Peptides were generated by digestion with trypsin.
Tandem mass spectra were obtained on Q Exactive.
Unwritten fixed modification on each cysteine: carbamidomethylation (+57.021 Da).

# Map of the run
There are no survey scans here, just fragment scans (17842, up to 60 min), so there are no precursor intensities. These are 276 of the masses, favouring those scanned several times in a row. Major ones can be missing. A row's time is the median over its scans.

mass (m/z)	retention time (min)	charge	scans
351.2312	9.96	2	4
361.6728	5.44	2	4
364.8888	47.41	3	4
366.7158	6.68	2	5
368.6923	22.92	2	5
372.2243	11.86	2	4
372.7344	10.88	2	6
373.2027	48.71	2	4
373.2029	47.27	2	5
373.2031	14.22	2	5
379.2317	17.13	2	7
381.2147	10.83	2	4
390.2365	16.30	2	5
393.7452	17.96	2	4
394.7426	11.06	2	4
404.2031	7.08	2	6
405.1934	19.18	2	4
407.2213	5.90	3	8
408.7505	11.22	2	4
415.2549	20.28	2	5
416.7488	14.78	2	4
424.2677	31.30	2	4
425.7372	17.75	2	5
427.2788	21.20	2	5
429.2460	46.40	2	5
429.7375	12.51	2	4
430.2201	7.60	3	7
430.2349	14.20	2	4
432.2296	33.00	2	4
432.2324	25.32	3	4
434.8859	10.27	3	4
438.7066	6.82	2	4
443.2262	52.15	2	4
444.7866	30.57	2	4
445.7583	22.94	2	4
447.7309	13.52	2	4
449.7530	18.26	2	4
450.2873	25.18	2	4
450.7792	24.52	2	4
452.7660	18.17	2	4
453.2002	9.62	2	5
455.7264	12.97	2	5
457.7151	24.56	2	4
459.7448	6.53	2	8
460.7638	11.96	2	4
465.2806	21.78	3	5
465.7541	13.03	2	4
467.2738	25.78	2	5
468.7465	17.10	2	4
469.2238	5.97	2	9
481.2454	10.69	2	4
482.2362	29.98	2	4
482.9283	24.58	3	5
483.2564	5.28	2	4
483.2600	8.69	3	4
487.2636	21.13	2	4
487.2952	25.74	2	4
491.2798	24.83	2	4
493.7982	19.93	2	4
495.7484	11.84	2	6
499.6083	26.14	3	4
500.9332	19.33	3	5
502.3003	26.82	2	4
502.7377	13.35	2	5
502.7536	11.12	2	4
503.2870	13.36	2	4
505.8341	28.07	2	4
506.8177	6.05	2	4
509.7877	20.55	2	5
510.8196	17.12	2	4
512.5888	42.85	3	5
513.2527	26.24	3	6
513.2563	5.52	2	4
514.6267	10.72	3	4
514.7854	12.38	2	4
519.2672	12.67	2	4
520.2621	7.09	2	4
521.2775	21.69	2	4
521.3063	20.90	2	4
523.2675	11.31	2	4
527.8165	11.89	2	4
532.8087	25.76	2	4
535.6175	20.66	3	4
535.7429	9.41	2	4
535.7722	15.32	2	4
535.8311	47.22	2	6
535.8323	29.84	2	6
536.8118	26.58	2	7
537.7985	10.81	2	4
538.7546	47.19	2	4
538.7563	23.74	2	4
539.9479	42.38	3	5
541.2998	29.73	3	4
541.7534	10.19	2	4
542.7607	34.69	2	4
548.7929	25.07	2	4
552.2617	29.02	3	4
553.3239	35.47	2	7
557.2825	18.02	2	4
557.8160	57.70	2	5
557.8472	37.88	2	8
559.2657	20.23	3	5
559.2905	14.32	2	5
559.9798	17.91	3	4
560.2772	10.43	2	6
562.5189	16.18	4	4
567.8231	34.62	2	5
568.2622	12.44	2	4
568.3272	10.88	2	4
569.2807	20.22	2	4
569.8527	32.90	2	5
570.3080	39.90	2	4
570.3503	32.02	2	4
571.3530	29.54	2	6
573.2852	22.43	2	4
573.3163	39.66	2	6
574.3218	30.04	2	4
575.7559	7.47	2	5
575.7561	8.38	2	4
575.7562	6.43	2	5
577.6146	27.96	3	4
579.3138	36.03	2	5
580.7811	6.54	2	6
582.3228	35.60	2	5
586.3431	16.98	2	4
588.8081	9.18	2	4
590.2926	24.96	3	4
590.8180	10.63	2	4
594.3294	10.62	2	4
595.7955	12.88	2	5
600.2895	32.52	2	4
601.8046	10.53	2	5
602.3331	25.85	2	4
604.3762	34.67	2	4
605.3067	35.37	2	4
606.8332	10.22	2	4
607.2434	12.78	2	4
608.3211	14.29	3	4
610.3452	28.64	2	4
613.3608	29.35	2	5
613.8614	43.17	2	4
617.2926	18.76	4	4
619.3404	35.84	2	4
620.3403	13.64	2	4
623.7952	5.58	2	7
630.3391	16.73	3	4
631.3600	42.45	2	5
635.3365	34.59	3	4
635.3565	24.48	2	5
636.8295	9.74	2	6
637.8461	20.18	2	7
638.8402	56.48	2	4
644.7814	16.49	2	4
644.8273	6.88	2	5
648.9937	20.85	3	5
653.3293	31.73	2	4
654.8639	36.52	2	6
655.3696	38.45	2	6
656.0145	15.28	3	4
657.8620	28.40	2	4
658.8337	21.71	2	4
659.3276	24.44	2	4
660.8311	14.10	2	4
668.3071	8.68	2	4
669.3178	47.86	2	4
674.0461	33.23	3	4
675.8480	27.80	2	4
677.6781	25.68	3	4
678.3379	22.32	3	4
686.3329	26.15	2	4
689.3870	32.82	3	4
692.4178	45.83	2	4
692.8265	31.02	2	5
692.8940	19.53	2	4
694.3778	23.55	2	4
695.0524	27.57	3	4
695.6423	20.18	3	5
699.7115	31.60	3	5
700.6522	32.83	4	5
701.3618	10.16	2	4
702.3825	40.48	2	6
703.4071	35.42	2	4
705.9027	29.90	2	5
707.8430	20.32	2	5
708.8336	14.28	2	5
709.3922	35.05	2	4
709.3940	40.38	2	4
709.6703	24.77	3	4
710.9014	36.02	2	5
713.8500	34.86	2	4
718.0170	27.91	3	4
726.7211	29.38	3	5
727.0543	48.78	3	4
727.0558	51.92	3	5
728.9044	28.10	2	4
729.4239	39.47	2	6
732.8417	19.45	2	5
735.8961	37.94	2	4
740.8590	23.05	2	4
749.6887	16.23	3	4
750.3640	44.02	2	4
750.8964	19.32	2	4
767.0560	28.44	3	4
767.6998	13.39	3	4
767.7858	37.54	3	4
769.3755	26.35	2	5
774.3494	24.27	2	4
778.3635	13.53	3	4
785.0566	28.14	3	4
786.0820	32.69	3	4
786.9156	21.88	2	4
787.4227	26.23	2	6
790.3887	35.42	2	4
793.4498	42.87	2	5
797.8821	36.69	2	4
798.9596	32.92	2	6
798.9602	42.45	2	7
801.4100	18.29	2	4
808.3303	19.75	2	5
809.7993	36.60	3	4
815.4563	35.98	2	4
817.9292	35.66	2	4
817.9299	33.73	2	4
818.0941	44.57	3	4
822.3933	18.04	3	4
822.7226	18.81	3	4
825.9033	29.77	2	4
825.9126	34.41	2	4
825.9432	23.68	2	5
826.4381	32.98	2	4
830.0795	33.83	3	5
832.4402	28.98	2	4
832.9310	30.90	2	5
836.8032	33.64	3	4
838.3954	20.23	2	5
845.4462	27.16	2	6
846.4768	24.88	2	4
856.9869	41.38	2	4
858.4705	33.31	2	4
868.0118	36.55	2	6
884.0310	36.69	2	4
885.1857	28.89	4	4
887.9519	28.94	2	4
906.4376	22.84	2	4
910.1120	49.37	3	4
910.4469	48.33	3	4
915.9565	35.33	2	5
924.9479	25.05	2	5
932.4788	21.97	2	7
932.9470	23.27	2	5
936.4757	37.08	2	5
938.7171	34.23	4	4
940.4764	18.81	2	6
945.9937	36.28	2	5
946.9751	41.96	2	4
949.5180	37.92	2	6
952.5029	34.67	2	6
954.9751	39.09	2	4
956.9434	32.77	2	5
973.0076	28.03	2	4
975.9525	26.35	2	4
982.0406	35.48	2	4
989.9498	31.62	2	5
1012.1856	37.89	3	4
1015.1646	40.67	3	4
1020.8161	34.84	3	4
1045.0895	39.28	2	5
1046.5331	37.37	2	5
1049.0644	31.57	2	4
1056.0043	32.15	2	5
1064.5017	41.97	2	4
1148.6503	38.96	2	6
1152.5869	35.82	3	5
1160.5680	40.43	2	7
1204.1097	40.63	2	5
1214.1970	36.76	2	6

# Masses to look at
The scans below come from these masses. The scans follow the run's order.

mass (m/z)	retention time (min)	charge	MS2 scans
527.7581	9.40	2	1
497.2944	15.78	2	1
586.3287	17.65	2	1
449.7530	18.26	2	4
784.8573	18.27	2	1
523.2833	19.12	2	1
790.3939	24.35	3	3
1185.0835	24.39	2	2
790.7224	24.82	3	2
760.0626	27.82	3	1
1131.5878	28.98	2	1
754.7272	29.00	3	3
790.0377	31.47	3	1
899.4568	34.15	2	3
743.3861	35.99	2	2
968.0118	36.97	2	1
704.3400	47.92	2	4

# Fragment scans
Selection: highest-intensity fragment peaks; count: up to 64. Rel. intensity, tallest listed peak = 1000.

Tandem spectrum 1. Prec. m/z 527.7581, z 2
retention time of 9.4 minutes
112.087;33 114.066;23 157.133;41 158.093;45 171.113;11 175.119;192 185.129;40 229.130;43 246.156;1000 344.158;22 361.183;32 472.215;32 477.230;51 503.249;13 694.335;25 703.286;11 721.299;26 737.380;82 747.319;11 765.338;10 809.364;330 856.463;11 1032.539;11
Candidates, best first: no reliable match

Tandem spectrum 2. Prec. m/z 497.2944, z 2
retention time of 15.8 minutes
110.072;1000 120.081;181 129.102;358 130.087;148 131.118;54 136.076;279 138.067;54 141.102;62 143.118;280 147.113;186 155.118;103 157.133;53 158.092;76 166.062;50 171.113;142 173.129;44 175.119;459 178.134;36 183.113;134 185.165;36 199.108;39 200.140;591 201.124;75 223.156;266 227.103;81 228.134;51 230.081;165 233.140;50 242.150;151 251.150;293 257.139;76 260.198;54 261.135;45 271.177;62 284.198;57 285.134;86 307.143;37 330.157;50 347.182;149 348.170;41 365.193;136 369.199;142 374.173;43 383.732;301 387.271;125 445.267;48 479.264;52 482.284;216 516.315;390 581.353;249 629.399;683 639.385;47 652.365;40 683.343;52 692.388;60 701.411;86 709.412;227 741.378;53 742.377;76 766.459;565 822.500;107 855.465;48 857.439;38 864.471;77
Candidates, best first:
1. NIHLEVIR (0.75)
2. NIHLEVLR (0.20)
Mass alone cannot separate the I and L versions.
Labelled peaks (best match):
175.119 y1
387.271 y3
516.315 y4
629.399 y5
766.459 y6
383.732 y6^2
228.134 b2
365.193 b3
158.092 y1-NH3
271.177 y2-NH3
347.182 b3-H2O
348.170 b3-NH3
200.140 a2
223.156 int. IH-CO
251.150 int. IH
479.264 int. HLEV
110.072 immonium H

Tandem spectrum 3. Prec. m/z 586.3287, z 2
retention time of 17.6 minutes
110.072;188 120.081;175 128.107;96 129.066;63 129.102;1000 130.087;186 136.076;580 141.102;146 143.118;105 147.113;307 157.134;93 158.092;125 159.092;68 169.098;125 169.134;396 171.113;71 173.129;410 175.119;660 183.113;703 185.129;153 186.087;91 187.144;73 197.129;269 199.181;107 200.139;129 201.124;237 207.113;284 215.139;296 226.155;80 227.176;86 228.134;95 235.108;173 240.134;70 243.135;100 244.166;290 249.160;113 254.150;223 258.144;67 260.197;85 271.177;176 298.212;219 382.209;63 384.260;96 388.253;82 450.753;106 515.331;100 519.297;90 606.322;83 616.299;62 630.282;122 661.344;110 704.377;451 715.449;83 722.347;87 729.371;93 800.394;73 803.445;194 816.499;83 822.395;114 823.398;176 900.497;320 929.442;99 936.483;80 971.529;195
Candidates, best first:
1. VTAPVGQMQLK (0.99)
Labelled peaks:
147.113 y1
260.197 y2
388.253 y3
519.297 y4
704.377 y6
803.445 y7
900.497 y8
450.753 y8^2
971.529 y9
201.124 b2
129.102 y1-H2O
130.087 y1-NH3
183.113 b2-H2O
254.150 b3-H2O
173.129 a2
244.166 a3
382.209 int. PVGQ

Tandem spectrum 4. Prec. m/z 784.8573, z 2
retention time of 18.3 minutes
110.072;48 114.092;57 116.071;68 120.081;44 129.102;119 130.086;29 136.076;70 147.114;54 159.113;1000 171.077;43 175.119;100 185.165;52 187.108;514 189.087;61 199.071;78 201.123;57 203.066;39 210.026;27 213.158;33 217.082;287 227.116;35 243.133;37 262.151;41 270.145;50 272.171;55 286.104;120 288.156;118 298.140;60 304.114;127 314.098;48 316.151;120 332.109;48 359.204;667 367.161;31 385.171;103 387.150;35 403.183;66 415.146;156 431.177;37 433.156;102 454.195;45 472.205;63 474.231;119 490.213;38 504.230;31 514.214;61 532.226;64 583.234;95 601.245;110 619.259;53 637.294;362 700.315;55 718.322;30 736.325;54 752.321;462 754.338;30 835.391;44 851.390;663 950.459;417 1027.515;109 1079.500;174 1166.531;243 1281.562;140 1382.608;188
Candidates, best first:
1. SVTDSEVVDYDSRP (0.99)
Labelled peaks:
116.071 y1
272.171 y2
359.204 y3
474.231 y4
637.294 y5
752.321 y6
851.390 y7
950.459 y8
1079.500 y9
1166.531 y10
1281.562 y11
1382.608 y12
187.108 b2
288.156 b3
403.183 b4
490.213 b5
619.259 b6
718.322 b7
270.145 b3-H2O
385.171 b4-H2O
472.205 b5-H2O
601.245 b6-H2O
700.315 b7-H2O
159.113 a2
189.087 int. TD-CO
199.071 int. TD-H2O
201.123 int. VT
203.066 int. DS
217.082 int. TD
286.104 int. TDS-H2O
298.140 int. VTD-H2O
304.114 int. TDS
314.098 int. DSE-H2O
316.151 int. VTD
332.109 int. DSE
431.177 int. DSEV
433.156 int. TDSE
136.076 immonium Y

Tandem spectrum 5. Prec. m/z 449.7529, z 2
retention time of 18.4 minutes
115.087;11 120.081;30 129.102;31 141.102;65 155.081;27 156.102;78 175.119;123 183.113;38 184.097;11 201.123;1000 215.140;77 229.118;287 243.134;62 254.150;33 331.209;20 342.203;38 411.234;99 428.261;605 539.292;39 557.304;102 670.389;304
Candidates, best first:
1. DLLEPGVR (0.99)
Labelled peaks:
175.119 y1
331.209 y3
428.261 y4
557.304 y5
670.389 y6
229.118 b2
342.203 b3
411.234 y4-NH3
539.292 y5-H2O
201.123 a2
155.081 int. PG
215.140 int. LE-CO
243.134 int. LE
254.150 int. PGV

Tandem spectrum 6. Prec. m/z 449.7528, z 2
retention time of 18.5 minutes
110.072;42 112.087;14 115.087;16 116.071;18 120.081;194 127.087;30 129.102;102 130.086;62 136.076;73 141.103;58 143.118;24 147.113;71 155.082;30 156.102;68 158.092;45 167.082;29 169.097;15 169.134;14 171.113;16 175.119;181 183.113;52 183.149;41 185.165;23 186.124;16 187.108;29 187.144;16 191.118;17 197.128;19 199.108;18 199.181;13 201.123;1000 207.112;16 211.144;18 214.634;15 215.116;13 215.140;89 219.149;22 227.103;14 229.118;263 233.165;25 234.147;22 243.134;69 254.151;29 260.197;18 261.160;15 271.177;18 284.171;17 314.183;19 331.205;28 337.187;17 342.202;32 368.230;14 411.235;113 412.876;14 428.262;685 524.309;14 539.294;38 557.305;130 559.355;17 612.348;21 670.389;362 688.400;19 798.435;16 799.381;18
Same precursor as scan 5 and at about the same time. Recurring here: scan 5's b2, b3, y1, y3, y4, y5 and y6.
Candidates, best first:
1. DLLEPGVR (0.99)
Labelled peaks:
175.119 y1
331.205 y3
428.262 y4
214.634 y4^2
557.305 y5
670.389 y6
229.118 b2
342.202 b3
158.092 y1-NH3
314.183 y3-NH3
411.235 y4-NH3
539.294 y5-H2O
201.123 a2
127.087 int. PG-CO
155.082 int. PG
199.108 int. EP-CO
215.140 int. LE-CO
227.103 int. EP
243.134 int. LE
254.151 int. PGV
112.087 immonium R-NH3

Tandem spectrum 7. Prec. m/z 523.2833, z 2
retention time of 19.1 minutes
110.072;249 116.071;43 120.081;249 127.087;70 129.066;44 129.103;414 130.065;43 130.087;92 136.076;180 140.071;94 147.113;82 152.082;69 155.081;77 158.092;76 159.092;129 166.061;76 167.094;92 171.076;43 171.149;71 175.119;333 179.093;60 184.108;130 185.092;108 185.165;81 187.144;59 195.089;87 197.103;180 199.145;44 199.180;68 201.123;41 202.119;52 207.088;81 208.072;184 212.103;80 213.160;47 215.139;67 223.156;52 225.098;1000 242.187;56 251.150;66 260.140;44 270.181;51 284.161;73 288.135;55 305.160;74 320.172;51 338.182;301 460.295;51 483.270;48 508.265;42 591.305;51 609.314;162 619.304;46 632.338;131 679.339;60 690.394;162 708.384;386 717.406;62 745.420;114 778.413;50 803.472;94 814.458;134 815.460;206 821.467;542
Candidates, best first:
1. SHLVTWFR (0.99)
Labelled peaks:
175.119 y1
508.265 y3
609.314 y4
305.160 y4^2
708.384 y5
821.467 y6
225.098 b2
338.182 b3
158.092 y1-NH3
591.305 y4-H2O
207.088 b2-H2O
320.172 b3-H2O
197.103 a2
185.165 int. LV-CO
201.123 int. VT
213.160 int. LV
223.156 int. HL-CO
251.150 int. HL
260.140 int. TW-CO
288.135 int. TW
110.072 immonium H
120.081 immonium F
159.092 immonium W

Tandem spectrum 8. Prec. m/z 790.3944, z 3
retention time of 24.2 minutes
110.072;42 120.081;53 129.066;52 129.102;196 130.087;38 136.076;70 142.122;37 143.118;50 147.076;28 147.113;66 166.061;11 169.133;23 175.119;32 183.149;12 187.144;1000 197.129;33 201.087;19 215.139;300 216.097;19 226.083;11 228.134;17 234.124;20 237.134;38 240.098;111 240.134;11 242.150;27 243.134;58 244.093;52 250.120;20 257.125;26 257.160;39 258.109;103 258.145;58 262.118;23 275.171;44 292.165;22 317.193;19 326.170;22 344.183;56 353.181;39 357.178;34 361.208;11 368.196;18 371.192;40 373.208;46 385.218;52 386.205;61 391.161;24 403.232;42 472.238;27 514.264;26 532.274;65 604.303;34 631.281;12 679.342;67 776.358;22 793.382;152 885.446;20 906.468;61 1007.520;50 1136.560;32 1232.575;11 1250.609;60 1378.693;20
Candidates, best first:
1. TLEQLENYKNETINFEQQK (0.99)
Labelled peaks:
147.113 y1
275.171 y2
403.232 y3
532.274 y4
679.342 y5
793.382 y6
906.468 y7
1007.520 y8
1136.560 y9
1250.609 y10
1378.693 y11
215.139 b2
344.183 b3
472.238 b4
129.102 y1-H2O
130.087 y1-NH3
257.160 y2-H2O
258.145 y2-NH3
385.218 y3-H2O
386.205 y3-NH3
514.264 y4-H2O
776.358 y6-NH3
197.129 b2-H2O
326.170 b3-H2O
187.144 a2
216.097 int. EN-CO
226.083 int. EN-H2O
228.134 int. IN
234.124 int. NF-CO
240.098 int. EQ-H2O
242.150 int. QL
243.134 int. LE
244.093 int. EN
257.125 int. QQ
258.109 int. EQ
262.118 int. NF
292.165 int. YK
353.181 int. LEQ-H2O
357.178 int. LEN
371.192 int. LEQ
391.161 int. NFE
120.081 immonium F
136.076 immonium Y

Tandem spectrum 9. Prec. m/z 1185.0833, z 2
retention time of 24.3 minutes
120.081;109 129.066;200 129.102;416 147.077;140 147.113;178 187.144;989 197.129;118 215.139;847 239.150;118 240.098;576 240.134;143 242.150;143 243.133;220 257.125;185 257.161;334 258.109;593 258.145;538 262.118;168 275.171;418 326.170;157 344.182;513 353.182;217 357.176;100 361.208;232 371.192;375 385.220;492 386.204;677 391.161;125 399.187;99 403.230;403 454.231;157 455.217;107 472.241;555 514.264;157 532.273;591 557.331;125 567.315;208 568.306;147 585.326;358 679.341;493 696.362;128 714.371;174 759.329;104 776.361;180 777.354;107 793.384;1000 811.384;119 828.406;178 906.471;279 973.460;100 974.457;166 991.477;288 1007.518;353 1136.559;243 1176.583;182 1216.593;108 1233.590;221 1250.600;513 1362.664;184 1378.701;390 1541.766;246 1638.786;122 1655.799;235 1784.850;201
The same neutral mass as scan 8, in a different charge state and at about the same time. Recurring here: scan 8's y4, y5, y6, y7, y8, y9, y10 and y11.
Candidates, best first:
1. TLEQLENYKNETINFEQQK (0.99)
Labelled peaks:
147.113 y1
275.171 y2
403.230 y3
532.273 y4
679.341 y5
793.384 y6
906.471 y7
1007.518 y8
1136.559 y9
1250.600 y10
1378.701 y11
1541.766 y12
1655.799 y13
1784.850 y14
215.139 b2
344.182 b3
472.241 b4
585.326 b5
714.371 b6
828.406 b7
991.477 b8
1362.664 b11
129.102 y1-H2O
257.161 y2-H2O
258.145 y2-NH3
385.220 y3-H2O
386.204 y3-NH3
514.264 y4-H2O
776.361 y6-NH3
1638.786 y13-NH3
197.129 b2-H2O
326.170 b3-H2O
454.231 b4-H2O
455.217 b4-NH3
567.315 b5-H2O
568.306 b5-NH3
696.362 b6-H2O
811.384 b7-NH3
973.460 b8-H2O
974.457 b8-NH3
1216.593 b10-NH3
187.144 a2
557.331 a5
1176.583 precursor-NH3^2
240.098 int. EQ-H2O
242.150 int. QL
243.133 int. LE
257.125 int. QQ
258.109 int. EQ
262.118 int. NF
353.182 int. LEQ-H2O
357.176 int. LEN
371.192 int. LEQ
391.161 int. NFE
120.081 immonium F

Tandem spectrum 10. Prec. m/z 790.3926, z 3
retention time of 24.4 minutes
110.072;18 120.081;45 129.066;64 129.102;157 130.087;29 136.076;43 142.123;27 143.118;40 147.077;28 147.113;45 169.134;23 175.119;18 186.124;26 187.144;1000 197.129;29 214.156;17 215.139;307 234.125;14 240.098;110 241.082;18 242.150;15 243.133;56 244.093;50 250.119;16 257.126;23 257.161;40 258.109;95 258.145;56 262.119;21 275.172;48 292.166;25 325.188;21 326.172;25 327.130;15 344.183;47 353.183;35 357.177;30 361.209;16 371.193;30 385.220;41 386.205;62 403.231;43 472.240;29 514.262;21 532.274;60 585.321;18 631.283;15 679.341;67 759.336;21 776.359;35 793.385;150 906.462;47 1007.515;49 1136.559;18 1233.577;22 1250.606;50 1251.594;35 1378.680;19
Same neutral mass as scan 9, in a different charge state and at about the same time. Recurring here: that scan's y3, y4, y5, y6, y7, y8, y9 and y10.
Candidates, best first:
1. TLEQLENYKNETINFEQQK (0.99)
Labelled peaks:
147.113 y1
275.172 y2
403.231 y3
532.274 y4
679.341 y5
793.385 y6
906.462 y7
1007.515 y8
1136.559 y9
1250.606 y10
215.139 b2
344.183 b3
472.240 b4
585.321 b5
129.102 y1-H2O
130.087 y1-NH3
257.161 y2-H2O
258.145 y2-NH3
385.220 y3-H2O
386.205 y3-NH3
514.262 y4-H2O
776.359 y6-NH3
1233.577 y10-NH3
197.129 b2-H2O
326.172 b3-H2O
187.144 a2
214.156 int. QL-CO
234.125 int. NF-CO
240.098 int. EQ-H2O
242.150 int. QL
243.133 int. LE
244.093 int. EN
257.126 int. QQ
258.109 int. EQ
262.119 int. NF
292.166 int. YK
353.183 int. LEQ-H2O
357.177 int. LEN
371.193 int. LEQ
120.081 immonium F
136.076 immonium Y

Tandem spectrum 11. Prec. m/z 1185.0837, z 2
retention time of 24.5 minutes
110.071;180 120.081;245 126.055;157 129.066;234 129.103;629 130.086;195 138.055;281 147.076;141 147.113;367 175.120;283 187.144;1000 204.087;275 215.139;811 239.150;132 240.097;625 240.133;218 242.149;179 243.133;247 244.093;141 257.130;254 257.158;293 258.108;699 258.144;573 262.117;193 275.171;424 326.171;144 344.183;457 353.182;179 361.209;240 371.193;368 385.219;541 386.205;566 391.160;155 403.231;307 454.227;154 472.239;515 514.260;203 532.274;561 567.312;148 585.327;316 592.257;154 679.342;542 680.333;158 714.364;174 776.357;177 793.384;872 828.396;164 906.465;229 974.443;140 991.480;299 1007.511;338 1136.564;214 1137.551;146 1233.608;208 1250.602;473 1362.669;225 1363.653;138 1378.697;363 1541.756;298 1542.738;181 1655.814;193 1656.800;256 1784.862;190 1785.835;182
Same precursor as scan 9 and at about the same time. Recurring here: that scan's y7, y8, y9, y10, y11, y12, y13 and y14.
Candidates, best first:
1. TLEQLENYKNETINFEQQK (0.99)
Labelled peaks:
147.113 y1
275.171 y2
403.231 y3
532.274 y4
679.342 y5
793.384 y6
906.465 y7
1007.511 y8
1136.564 y9
1250.602 y10
1378.697 y11
1541.756 y12
1655.814 y13
1784.862 y14
215.139 b2
344.183 b3
472.239 b4
585.327 b5
714.364 b6
828.396 b7
991.480 b8
1233.608 b10
1362.669 b11
129.103 y1-H2O
130.086 y1-NH3
258.144 y2-NH3
385.219 y3-H2O
386.205 y3-NH3
514.260 y4-H2O
776.357 y6-NH3
326.171 b3-H2O
454.227 b4-H2O
567.312 b5-H2O
974.443 b8-NH3
187.144 a2
240.097 int. EQ-H2O
242.149 int. QL
243.133 int. LE
244.093 int. EN
258.108 int. EQ
262.117 int. NF
353.182 int. LEQ-H2O
371.193 int. LEQ
391.160 int. NFE
120.081 immonium F

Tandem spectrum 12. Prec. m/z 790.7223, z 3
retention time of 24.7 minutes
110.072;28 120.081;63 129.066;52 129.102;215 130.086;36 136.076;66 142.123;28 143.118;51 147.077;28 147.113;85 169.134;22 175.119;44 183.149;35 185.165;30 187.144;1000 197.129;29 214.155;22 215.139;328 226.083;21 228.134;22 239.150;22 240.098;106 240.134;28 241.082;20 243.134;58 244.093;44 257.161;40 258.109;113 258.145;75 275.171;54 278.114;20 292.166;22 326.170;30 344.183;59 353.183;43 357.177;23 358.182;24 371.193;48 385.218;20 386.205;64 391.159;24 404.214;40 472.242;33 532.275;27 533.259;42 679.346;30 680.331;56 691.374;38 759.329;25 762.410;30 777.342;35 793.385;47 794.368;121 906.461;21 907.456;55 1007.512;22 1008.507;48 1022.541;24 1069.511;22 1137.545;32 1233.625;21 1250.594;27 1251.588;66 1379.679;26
Against scan 8, the neutral mass is about 0.98 Da heavier. Recurring here: that scan's b2, b3, b4, y1 and y2. Moved by the same mass: that scan's y3 to 404.214, y4 to 533.259, y5 to 680.331, y6 to 794.368, y7 to 907.456.
Candidates, best first:
1. TLEQLENYKNETINFEQ(deam)QK (0.95)
Labelled peaks:
147.113 y1
275.171 y2
404.214 y3
533.259 y4
680.331 y5
794.368 y6
907.456 y7
1008.507 y8
1137.545 y9
1251.588 y10
1379.679 y11
215.139 b2
344.183 b3
472.242 b4
1233.625 b10
129.102 y1-H2O
130.086 y1-NH3
257.161 y2-H2O
258.145 y2-NH3
386.205 y3-H2O
777.342 y6-NH3
1069.511 y17-H2O^2
197.129 b2-H2O
326.170 b3-H2O
187.144 a2
226.083 int. EN-H2O
228.134 int. IN
240.098 int. EQ-H2O
243.134 int. LE
244.093 int. EN
258.109 int. EQ
278.114 int. NY
292.166 int. YK
353.183 int. LEQ-H2O
357.177 int. LEN
371.193 int. LEQ
391.159 int. NFE
120.081 immonium F
136.076 immonium Y

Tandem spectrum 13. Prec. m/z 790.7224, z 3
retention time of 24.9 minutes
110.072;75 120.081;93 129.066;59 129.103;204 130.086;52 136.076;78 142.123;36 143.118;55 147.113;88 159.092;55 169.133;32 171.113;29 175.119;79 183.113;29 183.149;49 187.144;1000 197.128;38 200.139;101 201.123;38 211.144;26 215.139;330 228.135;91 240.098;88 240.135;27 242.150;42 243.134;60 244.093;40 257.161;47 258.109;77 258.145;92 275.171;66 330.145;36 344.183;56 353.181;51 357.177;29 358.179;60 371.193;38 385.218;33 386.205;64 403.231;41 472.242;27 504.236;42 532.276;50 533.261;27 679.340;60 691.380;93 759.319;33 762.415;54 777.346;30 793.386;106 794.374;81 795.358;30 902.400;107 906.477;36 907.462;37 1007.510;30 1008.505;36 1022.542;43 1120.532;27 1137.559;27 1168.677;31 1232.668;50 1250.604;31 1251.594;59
Same precursor as scan 12 and at about the same time. A modification may sit on another residue here, which would move the fragments between the two sites. The peaks in common include scan 12's b4, y1, y2, y6, y7, y8, y9 and y10.
Candidates, best first:
1. TLEQLENYKNETIN(deam)FEQQK (0.80)
2. TLEQLENYKN(deam)ETINFEQQK (0.05)
3. TLEQLEN(deam)YKNETINFEQQK (0.05)
The fragments leave the site open.
Labelled peaks (best match):
147.113 y1
275.171 y2
403.231 y3
532.276 y4
679.340 y5
794.374 y6
907.462 y7
1008.505 y8
1137.559 y9
1251.594 y10
215.139 b2
344.183 b3
472.242 b4
129.103 y1-H2O
130.086 y1-NH3
257.161 y2-H2O
258.145 y2-NH3
385.218 y3-H2O
386.205 y3-NH3
777.346 y6-NH3
1120.532 y9-NH3
197.128 b2-H2O
187.144 a2
240.098 int. EQ-H2O
242.150 int. QL
243.134 int. LE
244.093 int. EN
258.109 int. EQ
353.181 int. LEQ-H2O
357.177 int. LEN
371.193 int. LEQ
120.081 immonium F
136.076 immonium Y

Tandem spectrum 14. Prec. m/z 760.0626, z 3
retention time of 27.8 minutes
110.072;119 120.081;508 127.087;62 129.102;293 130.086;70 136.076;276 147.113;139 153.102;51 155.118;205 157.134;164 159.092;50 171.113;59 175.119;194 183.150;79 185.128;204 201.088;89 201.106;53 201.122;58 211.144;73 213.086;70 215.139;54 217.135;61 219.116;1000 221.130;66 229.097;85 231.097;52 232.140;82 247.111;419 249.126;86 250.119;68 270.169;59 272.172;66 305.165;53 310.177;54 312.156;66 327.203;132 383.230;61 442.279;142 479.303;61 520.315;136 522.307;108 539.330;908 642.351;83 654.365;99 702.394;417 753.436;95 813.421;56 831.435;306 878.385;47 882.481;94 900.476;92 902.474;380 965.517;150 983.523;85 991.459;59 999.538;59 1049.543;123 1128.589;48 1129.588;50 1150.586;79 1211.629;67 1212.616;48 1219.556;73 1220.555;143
Candidates, best first:
1. M(ox)VPTKPMVVETFAEYPPLGR (0.70)
2. MVPTKPM(ox)VVETFAEYPPLGR (0.30)
The fragments leave the site open.
Labelled peaks (best match):
175.119 y1
232.140 y2
442.279 y4
539.330 y5
270.169 y5^2
702.394 y6
831.435 y7
902.474 y8
1049.543 y9
1150.586 y10
247.111 b2
900.476 b8
999.538 b9
1128.589 b10
522.307 y5-NH3
813.421 y7-H2O
219.116 a2
171.113 int. LG
183.150 int. PL-CO
201.088 int. AE
211.144 int. PL
213.086 int. ET-H2O
231.097 int. ET
327.203 int. PTK
654.365 int. PTKPMV
120.081 immonium F
136.076 immonium Y
1129.588 b10 M+1

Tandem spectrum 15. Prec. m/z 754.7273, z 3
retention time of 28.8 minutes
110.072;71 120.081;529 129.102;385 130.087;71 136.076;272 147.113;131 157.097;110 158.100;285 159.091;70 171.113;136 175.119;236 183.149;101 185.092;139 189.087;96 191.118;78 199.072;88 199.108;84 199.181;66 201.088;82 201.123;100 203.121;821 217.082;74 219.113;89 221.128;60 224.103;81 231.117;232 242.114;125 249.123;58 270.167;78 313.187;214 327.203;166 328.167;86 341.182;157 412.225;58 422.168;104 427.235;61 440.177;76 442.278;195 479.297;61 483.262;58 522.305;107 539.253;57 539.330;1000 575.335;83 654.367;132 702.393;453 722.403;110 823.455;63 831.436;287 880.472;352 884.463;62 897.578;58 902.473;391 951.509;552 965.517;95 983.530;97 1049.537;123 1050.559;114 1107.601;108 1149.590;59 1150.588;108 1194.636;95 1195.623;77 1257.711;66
Candidates, best first:
1. MVPTKPMVVETFAEYPPLGR (0.99)
Labelled peaks:
175.119 y1
442.278 y4
539.330 y5
270.167 y5^2
702.393 y6
831.436 y7
902.473 y8
1049.537 y9
1150.588 y10
231.117 b2
328.167 b3
654.367 b6
884.463 b8
983.530 b9
522.305 y5-NH3
965.517 b9-H2O
483.262 b9-H2O^2
1195.623 b11-H2O
203.121 a2
171.113 int. LG
191.118 int. FA-CO
199.108 int. PT
201.088 int. AE
219.113 int. FA
221.128 int. TF-CO
249.123 int. TF
327.203 int. PTK
427.235 int. PMVV
120.081 immonium F
136.076 immonium Y

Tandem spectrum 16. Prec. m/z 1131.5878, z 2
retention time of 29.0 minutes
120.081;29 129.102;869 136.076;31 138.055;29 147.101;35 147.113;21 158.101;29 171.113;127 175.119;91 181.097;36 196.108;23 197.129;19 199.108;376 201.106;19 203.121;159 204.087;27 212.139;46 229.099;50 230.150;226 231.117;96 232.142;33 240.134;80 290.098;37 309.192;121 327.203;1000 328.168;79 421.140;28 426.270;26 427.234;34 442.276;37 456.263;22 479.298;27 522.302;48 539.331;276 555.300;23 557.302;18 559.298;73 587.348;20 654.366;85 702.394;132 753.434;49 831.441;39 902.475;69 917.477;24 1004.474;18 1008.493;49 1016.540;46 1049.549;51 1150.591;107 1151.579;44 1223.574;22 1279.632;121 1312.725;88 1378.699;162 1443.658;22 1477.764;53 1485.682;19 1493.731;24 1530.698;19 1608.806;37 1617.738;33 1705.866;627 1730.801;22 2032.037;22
Same neutral mass as scan 15, at another charge and at about the same time. Shared peaks include that scan's y1, y4, y5, y6, y7, y8, y9 and y10.
Candidates, best first:
1. MVPTKPMVVETFAEYPPLGR (0.99)
Labelled peaks:
175.119 y1
232.142 y2
442.276 y4
539.331 y5
702.394 y6
831.441 y7
902.475 y8
1049.549 y9
1150.591 y10
1279.632 y11
1378.699 y12
1477.764 y13
1608.806 y14
1705.866 y15
917.477 y16^2
2032.037 y18
1016.540 y18^2
231.117 b2
328.168 b3
557.302 b5
654.366 b6
522.302 y5-NH3
203.121 a2
309.192 int. PTK-H2O
327.203 int. PTK
426.270 int. VPTK
456.263 int. KPMV
555.300 int. PTKPM
120.081 immonium F
136.076 immonium Y

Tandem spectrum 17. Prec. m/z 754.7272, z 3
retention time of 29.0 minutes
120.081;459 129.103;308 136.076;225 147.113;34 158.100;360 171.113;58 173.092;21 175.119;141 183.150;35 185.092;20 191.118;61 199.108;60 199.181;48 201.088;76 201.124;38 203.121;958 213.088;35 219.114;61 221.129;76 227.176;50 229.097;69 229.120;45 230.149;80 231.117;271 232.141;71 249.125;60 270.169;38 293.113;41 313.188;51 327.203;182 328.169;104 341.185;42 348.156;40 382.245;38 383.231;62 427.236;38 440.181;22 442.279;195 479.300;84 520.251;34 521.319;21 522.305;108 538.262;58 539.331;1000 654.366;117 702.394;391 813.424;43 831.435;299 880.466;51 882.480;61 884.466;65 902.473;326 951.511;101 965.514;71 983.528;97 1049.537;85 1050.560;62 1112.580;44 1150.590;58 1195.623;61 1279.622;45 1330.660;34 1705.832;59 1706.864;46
The same precursor as scan 15 and at about the same time. The peaks in common include that scan's y4, y5, y5^2, y6, y7, y8, y9 and y10.
Candidates, best first:
1. MVPTKPMVVETFAEYPPLGR (0.99)
Labelled peaks:
175.119 y1
232.141 y2
442.279 y4
539.331 y5
270.169 y5^2
702.394 y6
831.435 y7
902.473 y8
1049.537 y9
1150.590 y10
1279.622 y11
231.117 b2
328.169 b3
654.366 b6
884.466 b8
983.528 b9
1112.580 b10
522.305 y5-NH3
813.424 y7-H2O
1195.623 b11-H2O
203.121 a2
171.113 int. LG
173.092 int. AE-CO
191.118 int. FA-CO
199.108 int. PT
201.088 int. AE
201.124 int. VE-CO
219.114 int. FA
221.129 int. TF-CO
229.120 int. VE
230.149 int. TK
249.125 int. TF
293.113 int. EY
327.203 int. PTK
348.156 int. FAE
427.236 int. PMVV
120.081 immonium F
136.076 immonium Y

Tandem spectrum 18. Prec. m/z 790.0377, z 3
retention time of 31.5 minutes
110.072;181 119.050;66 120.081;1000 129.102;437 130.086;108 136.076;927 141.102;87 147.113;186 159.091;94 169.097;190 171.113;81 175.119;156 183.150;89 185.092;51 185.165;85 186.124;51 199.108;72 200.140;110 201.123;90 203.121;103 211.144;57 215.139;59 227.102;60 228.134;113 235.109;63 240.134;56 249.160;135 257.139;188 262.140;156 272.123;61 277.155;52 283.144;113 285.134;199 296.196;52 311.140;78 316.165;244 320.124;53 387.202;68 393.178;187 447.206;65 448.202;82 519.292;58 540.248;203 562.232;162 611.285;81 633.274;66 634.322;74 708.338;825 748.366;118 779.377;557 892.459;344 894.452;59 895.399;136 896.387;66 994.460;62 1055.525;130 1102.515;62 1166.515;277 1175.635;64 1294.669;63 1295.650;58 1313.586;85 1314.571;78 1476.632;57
Candidates, best first:
1. KYDIDN(deam)MLGDFYIAPAFMDK (0.90)
Labelled peaks:
147.113 y1
262.140 y2
393.178 y3
540.248 y4
611.285 y5
708.338 y6
779.377 y7
892.459 y8
1055.525 y9
994.460 b8
1166.515 b10
1313.586 b11
1476.632 b12
129.102 y1-H2O
130.086 y1-NH3
141.102 int. AP-CO
169.097 int. AP
171.113 int. LG
240.134 int. APA
249.160 int. YI-CO
277.155 int. YI
283.144 int. FY-CO
311.140 int. FY
316.165 int. PAF
320.124 int. GDF
387.202 int. APAF
447.206 int. PAFM
562.232 int. PAFMD
120.081 immonium F
136.076 immonium Y

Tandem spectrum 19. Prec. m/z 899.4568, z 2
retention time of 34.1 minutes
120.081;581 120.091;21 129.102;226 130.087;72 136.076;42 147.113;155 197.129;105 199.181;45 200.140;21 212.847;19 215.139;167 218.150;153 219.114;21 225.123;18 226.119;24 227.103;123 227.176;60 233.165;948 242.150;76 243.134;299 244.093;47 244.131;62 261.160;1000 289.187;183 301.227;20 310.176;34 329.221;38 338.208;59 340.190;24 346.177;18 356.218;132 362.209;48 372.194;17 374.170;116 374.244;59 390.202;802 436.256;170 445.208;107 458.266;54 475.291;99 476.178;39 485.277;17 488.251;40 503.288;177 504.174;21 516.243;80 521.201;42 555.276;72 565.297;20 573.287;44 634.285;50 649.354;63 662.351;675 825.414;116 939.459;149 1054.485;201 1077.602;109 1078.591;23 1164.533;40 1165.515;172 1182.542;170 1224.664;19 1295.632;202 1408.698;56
Candidates, best first:
1. FLEILQDNYPEFAAK (0.99)
Labelled peaks:
147.113 y1
218.150 y2
289.187 y3
436.256 y4
565.297 y5
662.351 y6
825.414 y7
939.459 y8
1054.485 y9
1182.542 y10
1295.632 y11
261.160 b2
390.202 b3
503.288 b4
129.102 y1-H2O
130.087 y1-NH3
200.140 y2-H2O
1164.533 y10-H2O
1165.515 y10-NH3
372.194 b3-H2O
485.277 b4-H2O
233.165 a2
362.209 a3
475.291 a4
199.181 int. IL-CO
215.139 int. LE-CO
219.114 int. FA
225.123 int. LE-H2O
227.103 int. PE
227.176 int. IL
242.150 int. LQ
243.134 int. LE
244.093 int. QD
338.208 int. LEI-H2O
356.218 int. LEI
374.170 int. PEF
445.208 int. PEFA
516.243 int. PEFAA
521.201 int. QDNY
120.081 immonium F
136.076 immonium Y

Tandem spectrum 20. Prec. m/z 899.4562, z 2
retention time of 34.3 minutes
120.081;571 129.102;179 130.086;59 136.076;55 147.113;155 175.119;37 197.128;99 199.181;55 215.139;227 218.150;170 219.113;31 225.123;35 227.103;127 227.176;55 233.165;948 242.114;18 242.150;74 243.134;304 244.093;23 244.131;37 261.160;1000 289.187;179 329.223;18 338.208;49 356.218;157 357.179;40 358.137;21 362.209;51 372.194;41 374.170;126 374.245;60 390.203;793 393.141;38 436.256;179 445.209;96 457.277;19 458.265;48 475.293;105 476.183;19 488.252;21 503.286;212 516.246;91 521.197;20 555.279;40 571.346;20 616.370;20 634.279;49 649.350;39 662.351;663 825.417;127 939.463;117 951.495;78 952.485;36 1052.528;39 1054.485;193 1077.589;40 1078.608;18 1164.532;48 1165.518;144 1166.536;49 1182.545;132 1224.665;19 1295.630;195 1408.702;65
Same precursor as scan 19 and at about the same time. The peaks in common include scan 19's y3, y4, y6, y7, y8, y9, y10 and y11.
Candidates, best first:
1. FLEILQDNYPEFAAK (0.99)
Labelled peaks:
147.113 y1
218.150 y2
289.187 y3
436.256 y4
662.351 y6
825.417 y7
939.463 y8
1054.485 y9
1182.545 y10
1295.630 y11
1408.702 y12
261.160 b2
390.203 b3
503.286 b4
616.370 b5
129.102 y1-H2O
130.086 y1-NH3
1164.532 y10-H2O
1165.518 y10-NH3
372.194 b3-H2O
233.165 a2
362.209 a3
475.293 a4
199.181 int. IL-CO
215.139 int. LE-CO
219.113 int. FA
225.123 int. LE-H2O
227.103 int. PE
227.176 int. IL
242.150 int. LQ
243.134 int. LE
244.093 int. QD
338.208 int. LEI-H2O
356.218 int. LEI
357.179 int. LQD
358.137 int. QDN
374.170 int. PEF
393.141 int. DNY
445.209 int. PEFA
516.246 int. PEFAA
521.197 int. QDNY
120.081 immonium F
136.076 immonium Y

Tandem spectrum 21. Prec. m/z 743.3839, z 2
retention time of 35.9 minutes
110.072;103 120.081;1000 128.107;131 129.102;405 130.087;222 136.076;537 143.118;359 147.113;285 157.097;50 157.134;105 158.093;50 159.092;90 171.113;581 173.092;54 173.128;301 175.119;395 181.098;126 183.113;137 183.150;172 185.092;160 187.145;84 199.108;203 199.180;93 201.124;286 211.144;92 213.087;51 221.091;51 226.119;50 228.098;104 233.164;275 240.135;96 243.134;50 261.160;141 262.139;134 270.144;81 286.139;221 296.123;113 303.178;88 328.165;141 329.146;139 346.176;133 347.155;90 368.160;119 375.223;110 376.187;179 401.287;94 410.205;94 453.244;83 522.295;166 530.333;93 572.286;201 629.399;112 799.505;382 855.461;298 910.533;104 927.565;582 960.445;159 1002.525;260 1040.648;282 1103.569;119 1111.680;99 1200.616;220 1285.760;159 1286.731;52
Candidates, best first:
1. VADPTFLGYFIDK (0.99)
Labelled peaks:
147.113 y1
262.139 y2
375.223 y3
522.295 y4
855.461 y7
1002.525 y8
1103.569 y9
1200.616 y10
171.113 b2
286.139 b3
129.102 y1-H2O
130.087 y1-NH3
143.118 a2
328.165 int. PTF-H2O
346.176 int. PTF
368.160 int. GYF
376.187 int. FID
120.081 immonium F
136.076 immonium Y
Likely co-fragmented peptide: VTSSAIQGLVELIR (2+), giving y1 175.119, b2 201.124, y3 401.287, y4 530.333, y5 629.399, y7 799.505, y8 927.565, y9 1040.648, y10 1111.680

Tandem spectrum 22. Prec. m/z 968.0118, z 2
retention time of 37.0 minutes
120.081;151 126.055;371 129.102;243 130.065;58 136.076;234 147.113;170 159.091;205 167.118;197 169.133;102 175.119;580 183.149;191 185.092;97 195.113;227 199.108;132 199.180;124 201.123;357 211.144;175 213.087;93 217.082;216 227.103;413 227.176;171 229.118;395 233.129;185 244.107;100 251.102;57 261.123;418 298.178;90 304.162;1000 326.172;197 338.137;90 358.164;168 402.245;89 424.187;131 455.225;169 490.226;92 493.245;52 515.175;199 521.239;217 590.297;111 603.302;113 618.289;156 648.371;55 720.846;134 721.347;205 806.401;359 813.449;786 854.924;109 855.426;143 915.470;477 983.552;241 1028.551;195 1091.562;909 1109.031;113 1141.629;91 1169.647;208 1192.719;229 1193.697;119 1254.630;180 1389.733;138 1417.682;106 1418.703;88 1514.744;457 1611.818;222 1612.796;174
Candidates, best first:
1. LLPPPYYPSWVVFSNR (0.99)
Labelled peaks:
175.119 y1
1091.562 y9
1254.630 y10
1417.682 y11
1514.744 y12
806.401 y13^2
854.924 y14^2
227.176 b2
1028.551 b9
199.180 a2
424.187 int. PYY
521.239 int. PPYY
618.289 int. PPPYY
120.081 immonium F
136.076 immonium Y
159.091 immonium W
855.426 y14^2 M+1

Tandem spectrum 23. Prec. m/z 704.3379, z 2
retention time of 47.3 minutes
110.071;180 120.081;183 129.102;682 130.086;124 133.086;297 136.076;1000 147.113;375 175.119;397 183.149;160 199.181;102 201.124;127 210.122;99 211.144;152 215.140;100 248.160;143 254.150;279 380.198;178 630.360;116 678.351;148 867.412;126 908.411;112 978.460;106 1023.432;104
Candidates, best first: unknown

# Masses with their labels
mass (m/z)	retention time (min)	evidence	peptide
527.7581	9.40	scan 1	not assigned
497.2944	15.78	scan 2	NIHLEVIR (I or L uncertain)
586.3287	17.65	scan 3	VTAPVGQMQLK
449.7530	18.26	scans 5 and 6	DLLEPGVR
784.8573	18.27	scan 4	SVTDSEVVDYDSRP
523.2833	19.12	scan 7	SHLVTWFR
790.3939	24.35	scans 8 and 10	TLEQLENYKNETINFEQQK
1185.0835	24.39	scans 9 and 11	TLEQLENYKNETINFEQQK
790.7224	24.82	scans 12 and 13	TLEQLENYKNETINFEQ(deam)QK
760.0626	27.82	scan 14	M(ox)VPTKPMVVETFAEYPPLGR (site uncertain)
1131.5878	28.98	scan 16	MVPTKPMVVETFAEYPPLGR
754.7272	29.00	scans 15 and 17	MVPTKPMVVETFAEYPPLGR
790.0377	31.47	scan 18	KYDIDN(deam)MLGDFYIAPAFMDK
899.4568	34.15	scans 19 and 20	FLEILQDNYPEFAAK
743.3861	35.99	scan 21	VADPTFLGYFIDK
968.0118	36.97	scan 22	LLPPPYYPSWVVFSNR
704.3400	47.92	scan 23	not assigned